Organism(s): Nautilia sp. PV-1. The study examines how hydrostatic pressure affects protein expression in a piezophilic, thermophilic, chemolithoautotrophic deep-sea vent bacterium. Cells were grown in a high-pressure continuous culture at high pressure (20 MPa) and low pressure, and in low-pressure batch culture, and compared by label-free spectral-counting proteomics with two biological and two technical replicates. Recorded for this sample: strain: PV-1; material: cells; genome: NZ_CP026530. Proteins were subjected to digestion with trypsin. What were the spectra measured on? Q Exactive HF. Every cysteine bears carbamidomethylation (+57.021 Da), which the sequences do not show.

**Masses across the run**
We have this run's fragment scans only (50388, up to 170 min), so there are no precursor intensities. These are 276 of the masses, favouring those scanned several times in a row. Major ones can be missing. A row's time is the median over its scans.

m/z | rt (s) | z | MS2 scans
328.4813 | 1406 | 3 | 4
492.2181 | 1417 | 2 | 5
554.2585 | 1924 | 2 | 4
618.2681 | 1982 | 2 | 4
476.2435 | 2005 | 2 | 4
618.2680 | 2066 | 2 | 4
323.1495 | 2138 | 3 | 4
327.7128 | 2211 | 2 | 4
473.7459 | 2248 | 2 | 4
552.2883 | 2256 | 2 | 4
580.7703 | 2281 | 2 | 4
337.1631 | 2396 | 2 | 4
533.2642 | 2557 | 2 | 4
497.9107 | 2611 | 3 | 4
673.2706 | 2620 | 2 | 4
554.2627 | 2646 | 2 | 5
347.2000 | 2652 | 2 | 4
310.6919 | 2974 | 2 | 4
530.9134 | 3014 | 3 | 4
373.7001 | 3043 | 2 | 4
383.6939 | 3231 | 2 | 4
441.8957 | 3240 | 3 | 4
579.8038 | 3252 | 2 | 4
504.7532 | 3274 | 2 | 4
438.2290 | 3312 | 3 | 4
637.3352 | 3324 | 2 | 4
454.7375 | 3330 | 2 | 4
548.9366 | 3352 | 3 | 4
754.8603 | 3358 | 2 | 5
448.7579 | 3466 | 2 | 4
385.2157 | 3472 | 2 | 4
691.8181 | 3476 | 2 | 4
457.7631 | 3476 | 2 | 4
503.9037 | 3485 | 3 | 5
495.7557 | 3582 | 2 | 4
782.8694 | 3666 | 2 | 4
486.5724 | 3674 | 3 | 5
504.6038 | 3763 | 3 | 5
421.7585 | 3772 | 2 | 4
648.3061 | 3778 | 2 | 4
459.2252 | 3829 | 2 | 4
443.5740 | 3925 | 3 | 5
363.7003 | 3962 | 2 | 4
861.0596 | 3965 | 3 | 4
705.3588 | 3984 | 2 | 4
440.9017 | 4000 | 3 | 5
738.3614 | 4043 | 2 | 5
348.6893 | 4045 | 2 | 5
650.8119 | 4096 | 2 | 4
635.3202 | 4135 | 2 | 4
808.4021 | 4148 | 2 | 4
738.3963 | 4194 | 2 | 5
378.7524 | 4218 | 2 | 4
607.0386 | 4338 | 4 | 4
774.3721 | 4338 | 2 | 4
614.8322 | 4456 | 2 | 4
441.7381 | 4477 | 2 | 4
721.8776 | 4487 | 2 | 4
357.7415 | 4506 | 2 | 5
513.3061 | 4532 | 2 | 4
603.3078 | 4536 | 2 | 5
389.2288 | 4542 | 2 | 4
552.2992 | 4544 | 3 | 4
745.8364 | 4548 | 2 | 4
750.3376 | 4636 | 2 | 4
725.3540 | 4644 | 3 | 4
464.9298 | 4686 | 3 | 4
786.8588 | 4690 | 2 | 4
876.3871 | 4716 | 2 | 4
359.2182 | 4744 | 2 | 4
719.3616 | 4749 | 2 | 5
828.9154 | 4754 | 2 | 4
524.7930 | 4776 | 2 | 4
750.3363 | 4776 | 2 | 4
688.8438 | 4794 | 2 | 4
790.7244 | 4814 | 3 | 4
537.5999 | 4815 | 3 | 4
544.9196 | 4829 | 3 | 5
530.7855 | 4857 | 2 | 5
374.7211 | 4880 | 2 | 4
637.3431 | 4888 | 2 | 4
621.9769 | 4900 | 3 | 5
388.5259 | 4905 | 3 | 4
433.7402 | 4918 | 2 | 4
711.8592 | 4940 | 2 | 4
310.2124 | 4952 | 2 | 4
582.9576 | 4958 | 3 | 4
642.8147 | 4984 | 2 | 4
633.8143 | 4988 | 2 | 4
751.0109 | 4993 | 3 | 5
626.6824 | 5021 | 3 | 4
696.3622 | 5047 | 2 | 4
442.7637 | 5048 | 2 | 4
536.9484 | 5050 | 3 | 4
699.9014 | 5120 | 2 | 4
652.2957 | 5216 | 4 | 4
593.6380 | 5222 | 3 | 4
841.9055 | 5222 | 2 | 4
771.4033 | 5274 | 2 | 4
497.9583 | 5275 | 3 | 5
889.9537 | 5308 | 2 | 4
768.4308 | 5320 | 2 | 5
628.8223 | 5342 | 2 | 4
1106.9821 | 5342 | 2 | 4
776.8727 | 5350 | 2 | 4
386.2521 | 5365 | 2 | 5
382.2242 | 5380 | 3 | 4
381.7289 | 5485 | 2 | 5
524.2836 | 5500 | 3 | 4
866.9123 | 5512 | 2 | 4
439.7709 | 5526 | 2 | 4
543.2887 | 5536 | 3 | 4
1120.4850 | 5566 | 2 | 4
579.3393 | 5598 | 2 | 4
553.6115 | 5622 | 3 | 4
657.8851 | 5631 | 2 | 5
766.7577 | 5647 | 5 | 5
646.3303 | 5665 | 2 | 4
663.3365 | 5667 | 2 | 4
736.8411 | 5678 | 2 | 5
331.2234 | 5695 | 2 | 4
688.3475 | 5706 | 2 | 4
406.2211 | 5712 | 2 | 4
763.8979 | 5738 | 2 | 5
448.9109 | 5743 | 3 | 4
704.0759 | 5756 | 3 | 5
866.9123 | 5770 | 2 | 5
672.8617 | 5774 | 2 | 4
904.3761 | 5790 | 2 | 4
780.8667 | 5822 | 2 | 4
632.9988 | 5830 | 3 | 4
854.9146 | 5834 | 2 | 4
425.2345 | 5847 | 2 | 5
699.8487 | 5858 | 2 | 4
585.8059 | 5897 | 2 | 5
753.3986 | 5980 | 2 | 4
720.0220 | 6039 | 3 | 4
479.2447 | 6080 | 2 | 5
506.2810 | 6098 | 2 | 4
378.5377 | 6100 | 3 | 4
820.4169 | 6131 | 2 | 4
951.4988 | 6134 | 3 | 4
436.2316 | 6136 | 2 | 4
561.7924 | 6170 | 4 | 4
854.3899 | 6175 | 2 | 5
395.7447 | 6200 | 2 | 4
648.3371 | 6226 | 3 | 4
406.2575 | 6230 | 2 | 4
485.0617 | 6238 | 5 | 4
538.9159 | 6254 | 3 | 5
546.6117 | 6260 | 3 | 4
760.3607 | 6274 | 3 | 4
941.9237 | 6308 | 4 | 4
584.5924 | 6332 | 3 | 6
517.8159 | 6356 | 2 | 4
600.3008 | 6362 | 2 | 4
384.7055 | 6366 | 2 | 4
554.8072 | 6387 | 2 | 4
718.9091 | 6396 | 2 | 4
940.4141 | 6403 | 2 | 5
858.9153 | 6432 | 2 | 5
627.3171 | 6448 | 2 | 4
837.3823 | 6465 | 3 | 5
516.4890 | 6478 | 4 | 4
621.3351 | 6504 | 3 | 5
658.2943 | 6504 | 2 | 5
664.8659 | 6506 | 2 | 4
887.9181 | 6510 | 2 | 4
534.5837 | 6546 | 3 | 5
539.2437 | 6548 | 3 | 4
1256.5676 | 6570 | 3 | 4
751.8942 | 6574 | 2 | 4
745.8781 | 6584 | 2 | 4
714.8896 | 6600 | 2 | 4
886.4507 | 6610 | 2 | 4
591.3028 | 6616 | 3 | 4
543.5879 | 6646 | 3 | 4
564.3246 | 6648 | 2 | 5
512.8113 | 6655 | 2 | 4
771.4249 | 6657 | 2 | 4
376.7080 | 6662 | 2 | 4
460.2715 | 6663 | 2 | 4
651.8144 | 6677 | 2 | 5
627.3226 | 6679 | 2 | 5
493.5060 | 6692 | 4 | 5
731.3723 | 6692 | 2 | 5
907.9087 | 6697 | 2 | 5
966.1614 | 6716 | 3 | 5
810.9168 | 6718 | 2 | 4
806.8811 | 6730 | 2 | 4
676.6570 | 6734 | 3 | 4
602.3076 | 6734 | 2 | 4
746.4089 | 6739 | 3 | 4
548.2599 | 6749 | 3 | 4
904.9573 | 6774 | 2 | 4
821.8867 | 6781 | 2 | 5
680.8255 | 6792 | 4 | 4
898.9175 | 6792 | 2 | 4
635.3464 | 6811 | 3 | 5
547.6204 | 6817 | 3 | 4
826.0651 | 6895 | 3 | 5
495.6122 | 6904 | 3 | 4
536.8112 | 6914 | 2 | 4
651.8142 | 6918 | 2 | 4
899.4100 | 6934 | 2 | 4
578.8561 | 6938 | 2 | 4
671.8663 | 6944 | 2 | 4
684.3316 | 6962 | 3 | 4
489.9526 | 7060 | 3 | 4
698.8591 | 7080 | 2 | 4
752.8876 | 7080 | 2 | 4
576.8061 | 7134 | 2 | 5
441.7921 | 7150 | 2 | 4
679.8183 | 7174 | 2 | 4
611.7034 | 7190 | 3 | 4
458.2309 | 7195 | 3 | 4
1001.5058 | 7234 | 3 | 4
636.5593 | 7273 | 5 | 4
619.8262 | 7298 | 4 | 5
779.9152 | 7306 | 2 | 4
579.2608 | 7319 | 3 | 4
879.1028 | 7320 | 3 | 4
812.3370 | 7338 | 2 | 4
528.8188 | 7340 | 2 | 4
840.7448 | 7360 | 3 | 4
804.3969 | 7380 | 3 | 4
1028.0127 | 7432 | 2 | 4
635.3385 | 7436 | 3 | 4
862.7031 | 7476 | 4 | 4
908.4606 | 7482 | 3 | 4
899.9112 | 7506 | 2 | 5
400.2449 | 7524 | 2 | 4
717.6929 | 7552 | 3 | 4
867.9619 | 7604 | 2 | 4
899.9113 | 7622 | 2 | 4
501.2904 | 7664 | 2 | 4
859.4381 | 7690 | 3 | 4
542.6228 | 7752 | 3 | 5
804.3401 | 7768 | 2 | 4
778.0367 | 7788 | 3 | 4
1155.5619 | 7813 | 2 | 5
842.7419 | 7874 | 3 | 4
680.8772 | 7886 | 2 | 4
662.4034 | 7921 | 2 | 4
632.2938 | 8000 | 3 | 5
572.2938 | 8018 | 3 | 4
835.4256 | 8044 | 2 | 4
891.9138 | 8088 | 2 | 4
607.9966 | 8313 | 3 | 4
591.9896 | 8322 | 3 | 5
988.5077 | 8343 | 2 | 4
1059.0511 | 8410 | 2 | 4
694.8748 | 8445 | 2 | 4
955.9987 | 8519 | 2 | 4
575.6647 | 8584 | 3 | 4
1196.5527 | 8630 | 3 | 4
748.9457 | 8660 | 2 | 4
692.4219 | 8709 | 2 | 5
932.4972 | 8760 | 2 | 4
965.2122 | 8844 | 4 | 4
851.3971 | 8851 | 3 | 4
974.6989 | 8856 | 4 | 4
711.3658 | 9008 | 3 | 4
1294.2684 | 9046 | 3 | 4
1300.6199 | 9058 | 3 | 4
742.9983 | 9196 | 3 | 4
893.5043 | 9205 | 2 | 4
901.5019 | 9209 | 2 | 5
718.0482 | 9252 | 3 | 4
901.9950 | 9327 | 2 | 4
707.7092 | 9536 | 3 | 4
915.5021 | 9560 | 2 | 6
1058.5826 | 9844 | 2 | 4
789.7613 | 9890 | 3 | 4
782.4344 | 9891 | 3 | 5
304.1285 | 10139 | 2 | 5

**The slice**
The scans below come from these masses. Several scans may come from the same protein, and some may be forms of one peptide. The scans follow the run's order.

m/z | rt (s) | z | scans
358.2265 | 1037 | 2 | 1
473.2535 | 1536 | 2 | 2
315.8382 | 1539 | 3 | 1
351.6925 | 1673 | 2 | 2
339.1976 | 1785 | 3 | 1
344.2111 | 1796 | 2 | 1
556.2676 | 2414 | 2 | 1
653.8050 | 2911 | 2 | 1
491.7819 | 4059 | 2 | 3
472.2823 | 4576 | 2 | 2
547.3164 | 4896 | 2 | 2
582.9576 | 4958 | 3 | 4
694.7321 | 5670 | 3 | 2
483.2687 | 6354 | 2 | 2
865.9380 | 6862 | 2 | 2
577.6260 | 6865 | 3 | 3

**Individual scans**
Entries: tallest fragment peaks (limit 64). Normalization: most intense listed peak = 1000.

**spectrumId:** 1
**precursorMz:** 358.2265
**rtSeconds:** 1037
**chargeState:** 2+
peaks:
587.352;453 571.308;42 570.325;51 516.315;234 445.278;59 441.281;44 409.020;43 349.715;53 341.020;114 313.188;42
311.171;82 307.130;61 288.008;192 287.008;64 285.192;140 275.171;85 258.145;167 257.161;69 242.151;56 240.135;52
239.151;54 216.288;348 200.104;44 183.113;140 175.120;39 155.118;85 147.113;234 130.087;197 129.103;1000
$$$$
Top candidate: KAAGIQK
Chance of being right: 99%
Protein: Large ribosomal subunit protein uL11 (rplK, B9L7J2, Nautilia profundicola)
Marked peaks:
| m/z | ion |
|---|---|
| 129.10 | y1-18 |
| 130.09 | y1-17 |
| 147.11 | y1 |
| 183.11 | b2-17 |
| 200.10 | internal-AAG |
| 242.15 | internal-IQ |
| 257.16 | y2-18 |
| 258.15 | y2-17 |
| 275.17 | y2 |
| 311.17 | b4-17 |
| 313.19 | internal-AAGI |
| 349.72 | p-17^2+ |
| 441.28 | b5 |
| 445.28 | y4 |
| 516.32 | y5 |
| 570.33 | y6-17 |
| 587.35 | y6 |

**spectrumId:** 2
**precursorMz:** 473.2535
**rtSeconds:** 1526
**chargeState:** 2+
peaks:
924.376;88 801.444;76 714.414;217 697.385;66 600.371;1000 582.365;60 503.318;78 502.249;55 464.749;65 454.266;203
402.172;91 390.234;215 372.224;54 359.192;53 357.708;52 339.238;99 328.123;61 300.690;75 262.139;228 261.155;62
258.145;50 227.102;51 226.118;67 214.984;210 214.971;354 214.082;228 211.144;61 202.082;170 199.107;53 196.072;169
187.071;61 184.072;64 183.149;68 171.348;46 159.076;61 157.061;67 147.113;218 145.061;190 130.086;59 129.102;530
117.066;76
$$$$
Top candidate: GSSNPLKDK
Chance of being right: 99%
Protein: Large ribosomal subunit protein uL11 (rplK, B9L7J2, Nautilia profundicola)
Marked peaks:
| m/z | ion |
|---|---|
| 117.07 | a2 |
| 129.10 | y1-18 |
| 130.09 | y1-17 |
| 145.06 | b2 |
| 147.11 | y1 |
| 183.15 | internal-PL-28 |
| 184.07 | internal-SN-18 |
| 202.08 | internal-SN |
| 211.14 | internal-PL |
| 214.08 | b3-18 |
| 262.14 | y2 |
| 300.69 | y5^2+ |
| 328.12 | b4-18 |
| 339.24 | internal-PLK |
| 357.71 | y6^2+ |
| 372.22 | y3-18 |
| 390.23 | y3 |
| 454.27 | internal-PLKD |
| 503.32 | y4 |
| 582.37 | y5-18 |
| 600.37 | y5 |
| 697.39 | y6-17 |
| 714.41 | y6 |
| 801.44 | y7 |

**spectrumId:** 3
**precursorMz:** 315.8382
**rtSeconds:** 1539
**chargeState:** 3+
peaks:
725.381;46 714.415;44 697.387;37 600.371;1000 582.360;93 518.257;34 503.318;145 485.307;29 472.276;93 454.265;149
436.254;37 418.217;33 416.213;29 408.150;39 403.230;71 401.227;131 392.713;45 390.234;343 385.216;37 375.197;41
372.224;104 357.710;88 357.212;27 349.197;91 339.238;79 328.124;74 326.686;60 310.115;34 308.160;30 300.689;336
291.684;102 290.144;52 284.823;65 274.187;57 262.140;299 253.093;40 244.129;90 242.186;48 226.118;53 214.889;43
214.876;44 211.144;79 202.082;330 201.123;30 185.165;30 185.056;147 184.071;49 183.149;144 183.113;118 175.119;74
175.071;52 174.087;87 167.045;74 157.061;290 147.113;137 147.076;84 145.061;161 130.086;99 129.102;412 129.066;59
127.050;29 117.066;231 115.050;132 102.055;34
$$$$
The same neutral mass as scan 2, in a different charge state and at about the same time. The peaks in common include scan 2's y1, y2, y3, y4, y5, y5^2+, y6 and y6^2+.
Top candidate: GSSNPLKDK
Chance of being right: 99%
Protein: Large ribosomal subunit protein uL11 (rplK, B9L7J2, Nautilia profundicola)
Marked peaks:
| m/z | ion |
|---|---|
| 117.07 | a2 |
| 127.05 | b2-18 |
| 129.10 | y1-18 |
| 130.09 | y1-17 |
| 145.06 | b2 |
| 147.08 | internal-SS-28 |
| 147.11 | y1 |
| 157.06 | internal-SS-18 |
| 174.09 | internal-SN-28 |
| 175.07 | internal-SS |
| 183.15 | internal-PL-28 |
| 184.07 | internal-SN-18 |
| 202.08 | internal-SN |
| 211.14 | internal-PL |
| 242.19 | internal-LK |
| 244.13 | y2-18 |
| 262.14 | y2 |
| 291.68 | y5-18^2+ |
| 300.69 | y5^2+ |
| 328.12 | b4-18 |
| 339.24 | internal-PLK |
| 349.20 | y6-17^2+ |
| 357.21 | internal-LKD |
| 357.71 | y6^2+ |
| 372.22 | y3-18 |
| 390.23 | y3 |
| 392.71 | y7-17^2+ |
| 401.23 | y7^2+ |
| 454.27 | internal-PLKD |
| 485.31 | y4-18 |
| 503.32 | y4 |
| 582.36 | y5-18 |
| 600.37 | y5 |
| 697.39 | y6-17 |
| 714.42 | y6 |

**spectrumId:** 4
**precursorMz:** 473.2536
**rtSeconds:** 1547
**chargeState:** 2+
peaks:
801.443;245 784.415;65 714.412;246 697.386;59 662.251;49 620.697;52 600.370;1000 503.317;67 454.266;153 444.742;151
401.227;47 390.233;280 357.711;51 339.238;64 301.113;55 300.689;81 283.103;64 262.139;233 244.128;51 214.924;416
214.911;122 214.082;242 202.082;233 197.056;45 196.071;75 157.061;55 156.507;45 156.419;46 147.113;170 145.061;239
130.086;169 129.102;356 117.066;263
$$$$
The same neutral mass as scan 3, at another charge and at about the same time. Recurring here: that scan's y2, y3, y4, y5, y5^2+, y6, y6^2+ and y7^2+.
Top candidate: GSSNPLKDK
Chance of being right: 99%
Protein: Large ribosomal subunit protein uL11 (rplK, B9L7J2, Nautilia profundicola)
Marked peaks:
| m/z | ion |
|---|---|
| 117.07 | a2 |
| 129.10 | y1-18 |
| 130.09 | y1-17 |
| 145.06 | b2 |
| 147.11 | y1 |
| 202.08 | internal-SN |
| 214.08 | b3-18 |
| 244.13 | y2-18 |
| 262.14 | y2 |
| 300.69 | y5^2+ |
| 339.24 | internal-PLK |
| 357.71 | y6^2+ |
| 390.23 | y3 |
| 401.23 | y7^2+ |
| 444.74 | y8^2+ |
| 454.27 | internal-PLKD |
| 503.32 | y4 |
| 600.37 | y5 |
| 697.39 | y6-17 |
| 714.41 | y6 |
| 784.42 | y7-17 |
| 801.44 | y7 |

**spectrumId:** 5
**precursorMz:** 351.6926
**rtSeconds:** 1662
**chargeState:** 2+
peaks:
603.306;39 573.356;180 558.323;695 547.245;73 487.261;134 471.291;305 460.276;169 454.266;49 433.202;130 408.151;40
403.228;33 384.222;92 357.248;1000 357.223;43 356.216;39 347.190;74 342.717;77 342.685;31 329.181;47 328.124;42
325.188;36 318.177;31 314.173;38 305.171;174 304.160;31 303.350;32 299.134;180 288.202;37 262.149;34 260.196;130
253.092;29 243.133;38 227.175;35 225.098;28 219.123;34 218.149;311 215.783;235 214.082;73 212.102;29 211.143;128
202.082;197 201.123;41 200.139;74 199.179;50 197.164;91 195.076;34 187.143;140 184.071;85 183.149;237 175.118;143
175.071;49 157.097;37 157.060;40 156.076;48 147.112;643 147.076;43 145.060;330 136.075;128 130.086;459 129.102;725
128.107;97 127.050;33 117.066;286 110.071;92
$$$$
Against scan 2, this peptide measures about 243.12 Da lighter. Recurring here: scan 2's b2 and y1. Shifted by that mass: that scan's y4 to 260.20 (y2 here), y5 to 357.25 (y3 here), y6 to 471.29 (y4 here), y7 to 558.32 (y5 here).
Top candidate: GSSNPLK
Chance of being right: 90%
Protein: Large ribosomal subunit protein uL11 (rplK, B9L7J2, Nautilia profundicola)
Marked peaks:
| m/z | ion |
|---|---|
| 117.07 | a2 |
| 127.05 | b2-18 |
| 129.10 | y1-18 |
| 130.09 | y1-17 |
| 145.06 | b2 |
| 147.08 | internal-SS-28 |
| 147.11 | y1 |
| 157.06 | internal-SS-18 |
| 175.07 | internal-SS |
| 183.15 | internal-PL-28 |
| 184.07 | internal-SN-18 |
| 202.08 | internal-SN |
| 211.14 | internal-PL |
| 212.10 | internal-NP |
| 214.08 | b3-18 |
| 260.20 | y2 |
| 299.13 | internal-SNP |
| 314.17 | y6-18^2+ |
| 325.19 | internal-NPL |
| 328.12 | b4-18 |
| 342.69 | p-18^2+ |
| 357.25 | y3 |
| 454.27 | y4-17 |
| 471.29 | y4 |
| 558.32 | y5 |

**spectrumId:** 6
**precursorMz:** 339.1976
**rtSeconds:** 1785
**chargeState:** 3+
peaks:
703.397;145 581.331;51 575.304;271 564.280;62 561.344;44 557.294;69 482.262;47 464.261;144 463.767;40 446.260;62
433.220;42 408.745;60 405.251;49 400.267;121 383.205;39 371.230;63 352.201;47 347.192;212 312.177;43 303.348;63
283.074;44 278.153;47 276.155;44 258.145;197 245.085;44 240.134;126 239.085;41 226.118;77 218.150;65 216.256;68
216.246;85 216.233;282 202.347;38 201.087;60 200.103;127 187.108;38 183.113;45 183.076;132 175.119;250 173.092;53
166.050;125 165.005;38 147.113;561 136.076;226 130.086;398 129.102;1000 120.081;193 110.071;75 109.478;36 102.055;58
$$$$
Top candidate: AQLKEVAEK
Chance of being right: 99%
Protein: Large ribosomal subunit protein uL11 (rplK, B9L7J2, Nautilia profundicola)
Marked peaks:
| m/z | ion |
|---|---|
| 102.06 | immonium E |
| 129.10 | y1-18 |
| 130.09 | y1-17 |
| 147.11 | y1 |
| 173.09 | internal-AE-28 |
| 183.08 | b2-17 |
| 200.10 | b2 |
| 201.09 | internal-AE |
| 258.15 | y2-18 |
| 276.16 | y2 |
| 347.19 | y3 |
| 352.20 | y6^2+ |
| 371.23 | internal-LKE |
| 408.75 | y7^2+ |
| 446.26 | y4 |
| 463.77 | y8-18^2+ |
| 464.26 | y8-17^2+ |
| 557.29 | y5-18 |
| 575.30 | y5 |
| 703.40 | y6 |

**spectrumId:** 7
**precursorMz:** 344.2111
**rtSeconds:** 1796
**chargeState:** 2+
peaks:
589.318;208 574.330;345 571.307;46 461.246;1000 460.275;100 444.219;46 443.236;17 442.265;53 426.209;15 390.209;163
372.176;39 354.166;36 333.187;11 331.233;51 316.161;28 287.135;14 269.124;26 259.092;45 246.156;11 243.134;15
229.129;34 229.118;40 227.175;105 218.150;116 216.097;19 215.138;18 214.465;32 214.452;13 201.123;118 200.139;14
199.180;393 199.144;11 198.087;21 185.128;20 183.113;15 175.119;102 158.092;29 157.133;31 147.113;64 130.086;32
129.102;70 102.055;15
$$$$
Top candidate: ILAGSAR
Chance of being right: 99%
Protein: Large ribosomal subunit protein uL11 (rplK, B9L7J2, Nautilia profundicola)
Marked peaks:
| m/z | ion |
|---|---|
| 157.13 | internal-LA-28 |
| 158.09 | y1-17 |
| 175.12 | y1 |
| 185.13 | internal-LA |
| 198.09 | internal-AGS-18 |
| 199.18 | a2 |
| 216.10 | internal-AGS |
| 227.18 | b2 |
| 229.13 | y2-17 |
| 246.16 | y2 |
| 287.14 | internal-AGSA |
| 316.16 | y3-17 |
| 333.19 | y3 |
| 390.21 | y4 |
| 442.27 | b5 |
| 443.24 | y5-18 |
| 444.22 | y5-17 |
| 461.25 | y5 |
| 574.33 | y6 |

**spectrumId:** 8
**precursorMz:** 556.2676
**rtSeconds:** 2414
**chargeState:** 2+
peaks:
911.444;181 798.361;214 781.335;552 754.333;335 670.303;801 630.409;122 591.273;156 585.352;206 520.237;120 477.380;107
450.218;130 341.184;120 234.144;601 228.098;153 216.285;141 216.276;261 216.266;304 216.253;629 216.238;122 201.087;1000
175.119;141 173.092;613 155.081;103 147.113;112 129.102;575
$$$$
Top candidate: AEIQGYTDSK
Chance of being right: 99%
Protein: Thrombospondin type 3 repeat:OmpA/MotB (NAMH_0418, B9L882, Nautilia profundicola)
Marked peaks:
| m/z | ion |
|---|---|
| 129.10 | y1-18 |
| 147.11 | y1 |
| 173.09 | a2 |
| 201.09 | b2 |
| 234.14 | y2 |
| 450.22 | y4 |
| 670.30 | y6 |
| 781.34 | y7-17 |
| 798.36 | y7 |
| 911.44 | y8 |

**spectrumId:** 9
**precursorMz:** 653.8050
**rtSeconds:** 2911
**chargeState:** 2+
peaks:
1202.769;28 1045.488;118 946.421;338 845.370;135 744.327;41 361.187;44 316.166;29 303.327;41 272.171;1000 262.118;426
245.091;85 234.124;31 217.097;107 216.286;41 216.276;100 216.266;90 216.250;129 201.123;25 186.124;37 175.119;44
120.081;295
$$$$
Top candidate: FNVTTNENDPR
Chance of being right: 99%
Protein: CDP-diacylglycerol--serine O-phosphatidyltransferase (NAMH_0138, B9L7G7, Nautilia profundicola)
Marked peaks:
| m/z | ion |
|---|---|
| 120.08 | immonium F |
| 175.12 | y1 |
| 201.12 | internal-VT |
| 234.12 | a2 |
| 245.09 | b2-17 |
| 262.12 | b2 |
| 272.17 | y2 |
| 361.19 | b3 |
| 744.33 | y6 |
| 845.37 | y7 |
| 946.42 | y8 |
| 1045.49 | y9 |

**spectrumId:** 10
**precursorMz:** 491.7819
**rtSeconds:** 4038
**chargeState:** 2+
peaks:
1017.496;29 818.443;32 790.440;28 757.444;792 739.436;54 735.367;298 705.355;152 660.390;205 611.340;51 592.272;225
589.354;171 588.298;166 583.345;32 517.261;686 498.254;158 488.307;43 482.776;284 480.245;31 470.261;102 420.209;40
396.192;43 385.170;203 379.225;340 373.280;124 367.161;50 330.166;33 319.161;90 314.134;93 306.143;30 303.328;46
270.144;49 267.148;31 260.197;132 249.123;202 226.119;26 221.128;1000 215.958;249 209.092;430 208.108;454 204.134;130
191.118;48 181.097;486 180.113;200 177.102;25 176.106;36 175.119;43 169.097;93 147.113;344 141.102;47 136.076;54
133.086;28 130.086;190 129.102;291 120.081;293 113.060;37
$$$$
Top candidate: QPPATDLLK
Chance of being right: 99%
Protein: Large ribosomal subunit protein uL11 (rplK, B9L7J2, Nautilia profundicola)
Marked peaks:
| m/z | ion |
|---|---|
| 129.10 | y1-18 |
| 130.09 | y1-17 |
| 141.10 | internal-PA-28 |
| 147.11 | y1 |
| 169.10 | internal-PA |
| 208.11 | b2-18 |
| 209.09 | b2-17 |
| 226.12 | b2 |
| 260.20 | y2 |
| 270.14 | internal-PAT |
| 306.14 | b3-17 |
| 330.17 | internal-TDL |
| 373.28 | y3 |
| 379.23 | y7^2+ |
| 385.17 | internal-PATD |
| 482.78 | p-18^2+ |
| 488.31 | y4 |
| 498.25 | internal-PATDL |
| 589.35 | y5 |
| 592.27 | b6-18 |
| 611.34 | internal-PATDLL |
| 660.39 | y6 |
| 705.36 | b7-18 |
| 739.44 | y7-18 |
| 757.44 | y7 |
| 818.44 | b8-18 |
Probable second peptide in the scan: TFFAPTDGK, charge 2, m/z 492.25; its peaks: y2 204.13, b2 249.12, y3 319.16, b3 396.19, y4 420.21, y5 517.26, y6 588.30, y7 735.37

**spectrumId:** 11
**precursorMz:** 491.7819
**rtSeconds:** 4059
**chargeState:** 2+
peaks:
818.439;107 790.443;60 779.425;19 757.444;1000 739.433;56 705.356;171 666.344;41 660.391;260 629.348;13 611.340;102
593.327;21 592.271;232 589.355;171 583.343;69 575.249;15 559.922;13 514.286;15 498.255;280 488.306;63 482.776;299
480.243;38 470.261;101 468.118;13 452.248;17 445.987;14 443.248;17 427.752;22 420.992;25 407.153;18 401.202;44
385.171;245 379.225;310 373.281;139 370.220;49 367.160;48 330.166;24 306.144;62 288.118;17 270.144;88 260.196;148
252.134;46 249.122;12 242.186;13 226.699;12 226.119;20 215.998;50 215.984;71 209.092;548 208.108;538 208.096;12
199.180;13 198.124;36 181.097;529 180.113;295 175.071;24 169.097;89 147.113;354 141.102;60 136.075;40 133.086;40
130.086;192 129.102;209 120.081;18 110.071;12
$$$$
Same precursor as scan 10 and at about the same time. Recurring here: that scan's y1, y2, y3, y4, y5, y6, y7 and y7^2+.
Top candidate: QPPATDLLK
Chance of being right: 99%
Protein: Large ribosomal subunit protein uL11 (rplK, B9L7J2, Nautilia profundicola)
Marked peaks:
| m/z | ion |
|---|---|
| 129.10 | y1-18 |
| 130.09 | y1-17 |
| 141.10 | internal-PA-28 |
| 147.11 | y1 |
| 169.10 | internal-PA |
| 198.12 | a2 |
| 208.11 | b2-18 |
| 209.09 | b2-17 |
| 226.12 | b2 |
| 242.19 | y2-18 |
| 252.13 | internal-PAT-18 |
| 260.20 | y2 |
| 270.14 | internal-PAT |
| 288.12 | internal-ATD |
| 306.14 | b3-17 |
| 330.17 | internal-TDL |
| 370.22 | y7-18^2+ |
| 373.28 | y3 |
| 379.23 | y7^2+ |
| 385.17 | internal-PATD |
| 401.20 | internal-ATDL |
| 427.75 | y8^2+ |
| 443.25 | internal-TDLL |
| 482.78 | p-18^2+ |
| 488.31 | y4 |
| 498.26 | internal-PATDL |
| 589.36 | y5 |
| 592.27 | b6-18 |
| 611.34 | internal-PATDLL |
| 660.39 | y6 |
| 705.36 | b7-18 |
| 739.43 | y7-18 |
| 757.44 | y7 |
| 818.44 | b8-18 |

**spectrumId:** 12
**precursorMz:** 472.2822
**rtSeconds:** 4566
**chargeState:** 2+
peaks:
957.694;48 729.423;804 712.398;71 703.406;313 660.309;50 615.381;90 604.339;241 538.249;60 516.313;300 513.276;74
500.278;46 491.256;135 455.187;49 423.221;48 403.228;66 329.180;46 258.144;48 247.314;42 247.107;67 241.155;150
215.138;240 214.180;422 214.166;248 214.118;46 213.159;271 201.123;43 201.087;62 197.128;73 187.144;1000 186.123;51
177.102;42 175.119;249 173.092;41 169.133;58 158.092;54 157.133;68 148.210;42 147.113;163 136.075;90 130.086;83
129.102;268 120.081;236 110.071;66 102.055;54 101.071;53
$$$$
Top candidate: TINVLVER
Chance of being right: 99%
Protein: Small ribosomal subunit protein uS17 (rpsQ, B9L6M4, Nautilia profundicola)
Marked peaks:
| m/z | ion |
|---|---|
| 102.06 | immonium E |
| 158.09 | y1-17 |
| 175.12 | y1 |
| 186.12 | internal-NV-28 |
| 187.14 | a2 |
| 197.13 | b2-18 |
| 213.16 | internal-VL |
| 214.12 | internal-NV |
| 215.14 | b2 |
| 329.18 | b3 |
| 403.23 | y3 |
| 516.31 | y4 |
| 615.38 | y5 |
| 712.40 | y6-17 |
| 729.42 | y6 |

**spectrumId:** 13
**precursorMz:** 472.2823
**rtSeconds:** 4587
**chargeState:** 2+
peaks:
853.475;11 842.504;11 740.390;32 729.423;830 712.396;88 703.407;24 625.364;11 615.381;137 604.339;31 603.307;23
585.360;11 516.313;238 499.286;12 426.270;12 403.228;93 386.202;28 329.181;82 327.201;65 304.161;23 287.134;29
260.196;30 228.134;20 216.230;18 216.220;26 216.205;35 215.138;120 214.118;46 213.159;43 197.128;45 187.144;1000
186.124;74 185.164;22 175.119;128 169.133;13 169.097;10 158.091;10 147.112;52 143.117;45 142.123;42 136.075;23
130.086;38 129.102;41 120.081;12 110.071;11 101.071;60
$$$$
Same precursor as scan 12 and at about the same time. Recurring here: that scan's b2, b3, y1, y3, y4, y5 and y6.
Top candidate: TINVLVER
Chance of being right: 99%
Protein: Small ribosomal subunit protein uS17 (rpsQ, B9L6M4, Nautilia profundicola)
Marked peaks:
| m/z | ion |
|---|---|
| 158.09 | y1-17 |
| 175.12 | y1 |
| 185.16 | internal-VL-28 |
| 186.12 | internal-NV-28 |
| 187.14 | a2 |
| 197.13 | b2-18 |
| 213.16 | internal-VL |
| 214.12 | internal-NV |
| 215.14 | b2 |
| 228.13 | internal-IN |
| 287.13 | y2-17 |
| 304.16 | y2 |
| 327.20 | internal-INV |
| 329.18 | b3 |
| 386.20 | y3-17 |
| 403.23 | y3 |
| 426.27 | internal-NVLV |
| 499.29 | y4-17 |
| 516.31 | y4 |
| 615.38 | y5 |
| 712.40 | y6-17 |
| 729.42 | y6 |
| 842.50 | y7 |

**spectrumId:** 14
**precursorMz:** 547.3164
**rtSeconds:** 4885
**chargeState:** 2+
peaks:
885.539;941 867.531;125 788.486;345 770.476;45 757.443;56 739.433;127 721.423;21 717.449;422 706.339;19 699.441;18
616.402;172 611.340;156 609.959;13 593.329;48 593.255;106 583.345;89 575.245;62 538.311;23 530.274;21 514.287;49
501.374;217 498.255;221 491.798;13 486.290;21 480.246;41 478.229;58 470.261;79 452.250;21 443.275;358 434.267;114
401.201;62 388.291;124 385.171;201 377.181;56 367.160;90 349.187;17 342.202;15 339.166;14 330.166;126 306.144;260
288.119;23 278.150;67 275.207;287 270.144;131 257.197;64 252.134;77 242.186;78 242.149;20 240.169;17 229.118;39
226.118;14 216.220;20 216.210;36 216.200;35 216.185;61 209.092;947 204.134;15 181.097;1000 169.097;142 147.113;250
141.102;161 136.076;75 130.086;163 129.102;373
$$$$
Top candidate: (pyro)-QPPATDLLKK
Chance of being right: 99%
Protein: Large ribosomal subunit protein uL11 (rplK, B9L7J2, Nautilia profundicola)
Marked peaks:
| m/z | ion |
|---|---|
| 129.10 | y1-18 |
| 130.09 | y1-17 |
| 141.10 | internal-PA-28 |
| 147.11 | y1 |
| 169.10 | internal-PA |
| 181.10 | a2 |
| 209.09 | b2 |
| 229.12 | internal-DL |
| 242.19 | internal-LK |
| 252.13 | internal-PAT-18 |
| 257.20 | y2-18 |
| 270.14 | internal-PAT |
| 275.21 | y2 |
| 278.15 | a3 |
| 288.12 | internal-ATD |
| 306.14 | b3 |
| 330.17 | internal-TDL |
| 342.20 | internal-DLL |
| 349.19 | a4 |
| 377.18 | b4 |
| 385.17 | internal-PATD |
| 388.29 | y3 |
| 401.20 | internal-ATDL |
| 434.27 | y8-18^2+ |
| 443.28 | y8^2+ |
| 478.23 | b5 |
| 491.80 | y9^2+ |
| 498.26 | internal-PATDL |
| 501.37 | y4 |
| 538.31 | p-18^2+ |
| 575.25 | b6-18 |
| 593.26 | b6 |
| 611.34 | internal-PATDLL |
| 616.40 | y5 |
| 699.44 | y6-18 |
| 706.34 | b7 |
| 717.45 | y6 |
| 770.48 | y7-18 |
| 788.49 | y7 |
| 867.53 | y8-18 |
| 885.54 | y8 |

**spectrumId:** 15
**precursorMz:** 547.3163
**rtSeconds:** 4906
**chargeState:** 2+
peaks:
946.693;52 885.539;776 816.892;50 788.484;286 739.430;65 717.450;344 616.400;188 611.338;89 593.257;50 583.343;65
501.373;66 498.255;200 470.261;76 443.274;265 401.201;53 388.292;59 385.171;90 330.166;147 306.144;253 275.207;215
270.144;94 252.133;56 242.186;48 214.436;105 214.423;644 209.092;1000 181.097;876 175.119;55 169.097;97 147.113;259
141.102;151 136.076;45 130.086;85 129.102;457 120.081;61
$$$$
The same precursor as scan 14 and at about the same time. The peaks in common include that scan's y2, y3, y4, y5, y6, y7, y8 and y8^2+.
Top candidate: (pyro)-QPPATDLLKK
Chance of being right: 99%
Protein: Large ribosomal subunit protein uL11 (rplK, B9L7J2, Nautilia profundicola)
Marked peaks:
| m/z | ion |
|---|---|
| 129.10 | y1-18 |
| 130.09 | y1-17 |
| 141.10 | internal-PA-28 |
| 147.11 | y1 |
| 169.10 | internal-PA |
| 181.10 | a2 |
| 209.09 | b2 |
| 242.19 | internal-LK |
| 252.13 | internal-PAT-18 |
| 270.14 | internal-PAT |
| 275.21 | y2 |
| 306.14 | b3 |
| 330.17 | internal-TDL |
| 385.17 | internal-PATD |
| 388.29 | y3 |
| 401.20 | internal-ATDL |
| 443.27 | y8^2+ |
| 498.26 | internal-PATDL |
| 501.37 | y4 |
| 593.26 | b6 |
| 611.34 | internal-PATDLL |
| 616.40 | y5 |
| 717.45 | y6 |
| 788.48 | y7 |
| 885.54 | y8 |

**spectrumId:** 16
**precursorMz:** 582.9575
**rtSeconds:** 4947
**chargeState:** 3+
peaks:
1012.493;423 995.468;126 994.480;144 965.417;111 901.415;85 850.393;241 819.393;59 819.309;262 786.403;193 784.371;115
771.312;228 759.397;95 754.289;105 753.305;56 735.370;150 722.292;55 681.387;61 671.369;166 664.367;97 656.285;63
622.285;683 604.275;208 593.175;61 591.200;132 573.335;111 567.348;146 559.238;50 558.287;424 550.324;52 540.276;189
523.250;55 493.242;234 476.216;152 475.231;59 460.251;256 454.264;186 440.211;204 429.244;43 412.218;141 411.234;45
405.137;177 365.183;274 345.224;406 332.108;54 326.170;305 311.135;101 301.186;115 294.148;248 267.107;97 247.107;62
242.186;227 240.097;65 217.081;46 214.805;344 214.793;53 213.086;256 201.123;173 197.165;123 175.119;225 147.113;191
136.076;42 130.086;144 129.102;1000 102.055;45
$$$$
Top candidate: KLPDLNTDDIEQAM(ox)K
Chance of being right: 99%
Protein: Large ribosomal subunit protein uL11 (rplK, B9L7J2, Nautilia profundicola)
Marked peaks:
| m/z | ion |
|---|---|
| 102.06 | immonium E |
| 129.10 | y1-18 |
| 130.09 | y1-17 |
| 147.11 | y1 |
| 242.19 | b2 |
| 294.15 | y2 |
| 301.19 | y3-64 |
| 326.17 | internal-LPD |
| 332.11 | internal-TDD |
| 365.18 | y3 |
| 429.24 | y4-64 |
| 440.21 | internal-PDLN |
| 454.26 | b4 |
| 475.23 | y4-18 |
| 476.22 | y4-17 |
| 493.24 | y4 |
| 550.32 | b5-17 |
| 558.29 | y5-64 |
| 567.35 | b5 |
| 604.28 | y5-18 |
| 622.29 | y5 |
| 656.29 | internal-PDLNTD |
| 664.37 | b6-17 |
| 671.37 | y6-64 |
| 681.39 | b6 |
| 735.37 | y6 |
| 850.39 | y7 |
| 965.42 | y8 |
| 994.48 | b9-18 |
| 995.47 | b9-17 |
| 1012.49 | b9 |

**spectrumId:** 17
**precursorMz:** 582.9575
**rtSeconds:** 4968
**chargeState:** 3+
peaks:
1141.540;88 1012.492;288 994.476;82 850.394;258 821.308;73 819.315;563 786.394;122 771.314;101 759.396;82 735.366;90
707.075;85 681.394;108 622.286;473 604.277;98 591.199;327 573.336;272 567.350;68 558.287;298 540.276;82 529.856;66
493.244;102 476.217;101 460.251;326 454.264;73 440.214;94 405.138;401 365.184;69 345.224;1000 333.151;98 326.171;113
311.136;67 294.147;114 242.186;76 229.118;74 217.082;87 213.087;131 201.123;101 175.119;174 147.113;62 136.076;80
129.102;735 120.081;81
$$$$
Same precursor as scan 16 and at about the same time. The peaks in common include that scan's b9, y1, y2, y3, y4, y5, y6 and y7.
Top candidate: KLPDLNTDDIEQAM(ox)K
Chance of being right: 99%
Protein: Large ribosomal subunit protein uL11 (rplK, B9L7J2, Nautilia profundicola)
Marked peaks:
| m/z | ion |
|---|---|
| 129.10 | y1-18 |
| 147.11 | y1 |
| 242.19 | b2 |
| 294.15 | y2 |
| 326.17 | internal-LPD |
| 365.18 | y3 |
| 440.21 | internal-PDLN |
| 454.26 | b4 |
| 476.22 | y4-17 |
| 493.24 | y4 |
| 558.29 | y5-64 |
| 567.35 | b5 |
| 604.28 | y5-18 |
| 622.29 | y5 |
| 681.39 | b6 |
| 735.37 | y6 |
| 786.39 | y7-64 |
| 850.39 | y7 |
| 994.48 | b9-18 |
| 1012.49 | b9 |

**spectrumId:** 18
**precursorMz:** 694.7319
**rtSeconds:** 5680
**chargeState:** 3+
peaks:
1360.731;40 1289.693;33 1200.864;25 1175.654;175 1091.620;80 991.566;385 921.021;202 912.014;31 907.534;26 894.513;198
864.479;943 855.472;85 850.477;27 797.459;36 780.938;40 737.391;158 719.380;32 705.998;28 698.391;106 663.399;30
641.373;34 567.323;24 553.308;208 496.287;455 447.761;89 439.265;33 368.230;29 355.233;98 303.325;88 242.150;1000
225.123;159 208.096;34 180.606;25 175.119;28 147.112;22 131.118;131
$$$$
Top candidate: LQIPAGK(me)ANPSPPVGPALGQR
Chance of being right: 85%
Protein: Large ribosomal subunit protein uL11 (rplK, B9L7J2, Nautilia profundicola)
Marked peaks:
| m/z | ion |
|---|---|
| 175.12 | y1 |
| 225.12 | b2-17 |
| 242.15 | b2 |
| 355.23 | b3 |
| 368.23 | internal-PAGK(me) |
| 439.27 | internal-PAGK(me)A |
| 447.76 | y9^2+ |
| 496.29 | y10^2+ |
| 553.31 | internal-PAGK(me)AN |
| 641.37 | y6 |
| 698.39 | y7 |
| 797.46 | y8 |
| 855.47 | y18-18^2+ |
| 864.48 | y18^2+ |
| 894.51 | y9 |
| 907.53 | b9 |
| 912.01 | y19-18^2+ |
| 921.02 | y19^2+ |
| 991.57 | y10 |
| 1091.62 | b11 |
| 1175.65 | y12 |
| 1289.69 | y13 |
| 1360.73 | y14 |

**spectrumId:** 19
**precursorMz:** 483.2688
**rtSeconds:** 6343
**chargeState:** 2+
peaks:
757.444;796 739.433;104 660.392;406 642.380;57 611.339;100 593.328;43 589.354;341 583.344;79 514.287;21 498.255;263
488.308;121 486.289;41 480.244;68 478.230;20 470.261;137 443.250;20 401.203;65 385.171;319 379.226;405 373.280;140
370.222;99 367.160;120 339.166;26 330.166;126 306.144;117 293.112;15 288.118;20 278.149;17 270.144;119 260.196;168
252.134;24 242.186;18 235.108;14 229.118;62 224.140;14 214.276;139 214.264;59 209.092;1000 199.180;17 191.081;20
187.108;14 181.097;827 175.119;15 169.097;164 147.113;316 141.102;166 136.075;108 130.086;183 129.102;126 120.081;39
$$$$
Against scan 10, the neutral mass is about 17.03 Da lighter. Shared peaks include scan 10's y1, y2, y3, y4, y5, y6, y7 and y7^2+. Moved by the same mass: scan 10's b2 to 209.09.
Top candidate: (pyro)-QPPATDLLK
Chance of being right: 99%
Protein: Large ribosomal subunit protein uL11 (rplK, B9L7J2, Nautilia profundicola)
Marked peaks:
| m/z | ion |
|---|---|
| 129.10 | y1-18 |
| 130.09 | y1-17 |
| 141.10 | internal-PA-28 |
| 147.11 | y1 |
| 169.10 | internal-PA |
| 181.10 | a2 |
| 191.08 | b2-18 |
| 209.09 | b2 |
| 229.12 | internal-DL |
| 242.19 | y2-18 |
| 252.13 | internal-PAT-18 |
| 260.20 | y2 |
| 270.14 | internal-PAT |
| 278.15 | a3 |
| 288.12 | internal-ATD |
| 306.14 | b3 |
| 330.17 | internal-TDL |
| 370.22 | y7-18^2+ |
| 373.28 | y3 |
| 379.23 | y7^2+ |
| 385.17 | internal-PATD |
| 401.20 | internal-ATDL |
| 443.25 | internal-TDLL |
| 478.23 | b5 |
| 488.31 | y4 |
| 498.26 | internal-PATDL |
| 589.35 | y5 |
| 611.34 | internal-PATDLL |
| 642.38 | y6-18 |
| 660.39 | y6 |
| 739.43 | y7-18 |
| 757.44 | y7 |

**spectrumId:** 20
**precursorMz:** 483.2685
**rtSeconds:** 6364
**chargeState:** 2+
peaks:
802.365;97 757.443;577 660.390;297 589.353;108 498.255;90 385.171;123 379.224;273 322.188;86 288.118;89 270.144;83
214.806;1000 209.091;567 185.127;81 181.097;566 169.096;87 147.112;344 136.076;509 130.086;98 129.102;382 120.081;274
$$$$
Same precursor as scan 19 and at about the same time. Shared peaks include scan 19's b2, y1, y5, y6, y7 and y7^2+.
Top candidate: (pyro)-QPPATDLLK
Chance of being right: 99%
Protein: Large ribosomal subunit protein uL11 (rplK, B9L7J2, Nautilia profundicola)
Marked peaks:
| m/z | ion |
|---|---|
| 129.10 | y1-18 |
| 130.09 | y1-17 |
| 147.11 | y1 |
| 169.10 | internal-PA |
| 181.10 | a2 |
| 209.09 | b2 |
| 270.14 | internal-PAT |
| 288.12 | internal-ATD |
| 322.19 | y6-17^2+ |
| 379.22 | y7^2+ |
| 385.17 | internal-PATD |
| 498.26 | internal-PATDL |
| 589.35 | y5 |
| 660.39 | y6 |
| 757.44 | y7 |

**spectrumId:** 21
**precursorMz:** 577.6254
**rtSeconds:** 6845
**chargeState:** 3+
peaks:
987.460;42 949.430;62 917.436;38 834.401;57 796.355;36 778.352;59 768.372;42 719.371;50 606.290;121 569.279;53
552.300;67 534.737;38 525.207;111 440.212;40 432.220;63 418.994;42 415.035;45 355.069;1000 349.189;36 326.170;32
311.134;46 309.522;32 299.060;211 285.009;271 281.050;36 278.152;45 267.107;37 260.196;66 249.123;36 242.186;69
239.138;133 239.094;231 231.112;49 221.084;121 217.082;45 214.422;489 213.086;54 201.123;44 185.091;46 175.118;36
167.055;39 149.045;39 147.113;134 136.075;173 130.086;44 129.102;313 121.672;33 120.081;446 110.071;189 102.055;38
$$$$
Compared with scan 16, this peptide measures about 16.00 Da lighter. Shared peaks include that scan's b2 and y1. Moved by the same mass: that scan's y2 to 278.15, y3 to 349.19, y5 to 606.29, y6 to 719.37, y7 to 834.40.
Top candidate: KLPDLNTDDIEQAMK
Chance of being right: 90%
Protein: Large ribosomal subunit protein uL11 (rplK, B9L7J2, Nautilia profundicola)
Marked peaks:
| m/z | ion |
|---|---|
| 102.06 | immonium E |
| 129.10 | y1-18 |
| 130.09 | y1-17 |
| 147.11 | y1 |
| 242.19 | b2 |
| 278.15 | y2 |
| 349.19 | y3 |
| 606.29 | y5 |
| 719.37 | y6 |
| 834.40 | y7 |
| 949.43 | y8 |

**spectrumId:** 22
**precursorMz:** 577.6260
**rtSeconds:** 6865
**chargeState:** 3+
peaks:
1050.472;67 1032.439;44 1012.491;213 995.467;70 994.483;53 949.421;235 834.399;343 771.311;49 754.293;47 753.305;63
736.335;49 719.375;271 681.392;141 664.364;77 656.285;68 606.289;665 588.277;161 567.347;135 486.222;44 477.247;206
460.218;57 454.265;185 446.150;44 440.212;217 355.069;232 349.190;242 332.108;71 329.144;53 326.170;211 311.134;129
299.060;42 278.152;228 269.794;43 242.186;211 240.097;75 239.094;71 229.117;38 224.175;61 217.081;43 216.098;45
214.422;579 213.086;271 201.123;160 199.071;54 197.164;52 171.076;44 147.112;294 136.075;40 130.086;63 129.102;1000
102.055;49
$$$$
The same precursor as scan 21 and at about the same time. Shared peaks include scan 21's b2, y1, y2, y3, y5, y6, y7 and y8.
Top candidate: KLPDLNTDDIEQAMK
Chance of being right: 99%
Protein: Large ribosomal subunit protein uL11 (rplK, B9L7J2, Nautilia profundicola)
Marked peaks:
| m/z | ion |
|---|---|
| 102.06 | immonium E |
| 129.10 | y1-18 |
| 130.09 | y1-17 |
| 147.11 | y1 |
| 199.07 | internal-TD-18 |
| 201.12 | internal-DL-28 |
| 213.09 | internal-PD |
| 216.10 | internal-NT |
| 217.08 | internal-TD |
| 224.18 | b2-18 |
| 229.12 | internal-DL |
| 242.19 | b2 |
| 278.15 | y2 |
| 311.13 | internal-EQA-18 |
| 326.17 | internal-LPD |
| 329.14 | internal-EQA |
| 332.11 | internal-TDD |
| 349.19 | y3 |
| 440.21 | internal-PDLN |
| 446.15 | internal-NTDD |
| 454.27 | b4 |
| 460.22 | y4-17 |
| 477.25 | y4 |
| 567.35 | b5 |
| 588.28 | y5-18 |
| 606.29 | y5 |
| 656.29 | internal-PDLNTD |
| 664.36 | b6-17 |
| 681.39 | b6 |
| 719.38 | y6 |
| 736.34 | y13-18^2+ |
| 834.40 | y7 |
| 949.42 | y8 |
| 994.48 | b9-18 |
| 995.47 | b9-17 |
| 1012.49 | b9 |
| 1050.47 | y9 |

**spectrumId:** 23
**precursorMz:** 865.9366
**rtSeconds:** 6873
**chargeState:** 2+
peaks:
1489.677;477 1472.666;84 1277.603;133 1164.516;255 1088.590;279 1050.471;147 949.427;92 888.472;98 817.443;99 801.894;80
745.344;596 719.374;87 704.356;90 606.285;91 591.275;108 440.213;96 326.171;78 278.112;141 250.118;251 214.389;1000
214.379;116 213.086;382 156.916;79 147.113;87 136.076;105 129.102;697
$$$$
The same neutral mass as scan 22, at another charge and at about the same time. Recurring here: scan 22's y1, y5, y6, y8 and y9.
Top candidate: KLPDLNTDDIEQAMK
Chance of being right: 99%
Protein: Large ribosomal subunit protein uL11 (rplK, B9L7J2, Nautilia profundicola)
Marked peaks:
| m/z | ion |
|---|---|
| 129.10 | y1-18 |
| 147.11 | y1 |
| 326.17 | internal-LPD |
| 440.21 | internal-PDLN |
| 606.29 | y5 |
| 719.37 | y6 |
| 745.34 | y13^2+ |
| 801.89 | y14^2+ |
| 949.43 | y8 |
| 1050.47 | y9 |
| 1164.52 | y10 |
| 1277.60 | y11 |
| 1472.67 | y13-17 |
| 1489.68 | y13 |

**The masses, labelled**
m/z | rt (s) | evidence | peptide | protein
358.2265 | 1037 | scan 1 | KAAGIQK | rplK
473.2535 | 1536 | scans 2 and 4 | GSSNPLKDK | rplK
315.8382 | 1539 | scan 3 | GSSNPLKDK | rplK
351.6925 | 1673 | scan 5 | GSSNPLK | rplK
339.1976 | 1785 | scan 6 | AQLKEVAEK | rplK
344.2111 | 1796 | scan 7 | ILAGSAR | rplK
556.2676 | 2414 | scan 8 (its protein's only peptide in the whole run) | AEIQGYTDSK | Thrombospondin type 3 repeat:OmpA/MotB (B9L882) (rests on one peptide)
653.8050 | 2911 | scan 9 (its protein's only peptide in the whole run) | FNVTTNENDPR | CDP-diacylglycerol--serine O-phosphatidyltransferase (B9L7G7) (rests on one peptide)
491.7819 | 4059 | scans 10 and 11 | QPPATDLLK | rplK
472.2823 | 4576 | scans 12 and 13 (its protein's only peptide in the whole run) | TINVLVER | rpsQ (rests on one peptide)
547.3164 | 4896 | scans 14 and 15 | (pyro)-QPPATDLLKK | rplK
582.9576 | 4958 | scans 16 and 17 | KLPDLNTDDIEQAM(ox)K | rplK
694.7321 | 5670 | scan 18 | LQIPAGK(me)ANPSPPVGPALGQR | rplK
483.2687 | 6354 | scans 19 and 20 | (pyro)-QPPATDLLK | rplK
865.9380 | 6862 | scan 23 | KLPDLNTDDIEQAMK | rplK
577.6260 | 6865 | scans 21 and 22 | KLPDLNTDDIEQAMK | rplK

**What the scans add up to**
- Scans 1, 2, 3, 4, 5, 6, 7, 10, 11, 14, 15, 16, 17, 18, 19, 20, 21, 22 and 23: 9 peptides of Large ribosomal subunit protein uL11 (rplK, B9L7J2, Nautilia profundicola). These scans cover residues 11-31, 72-96 and 103-133 of its 141 residues.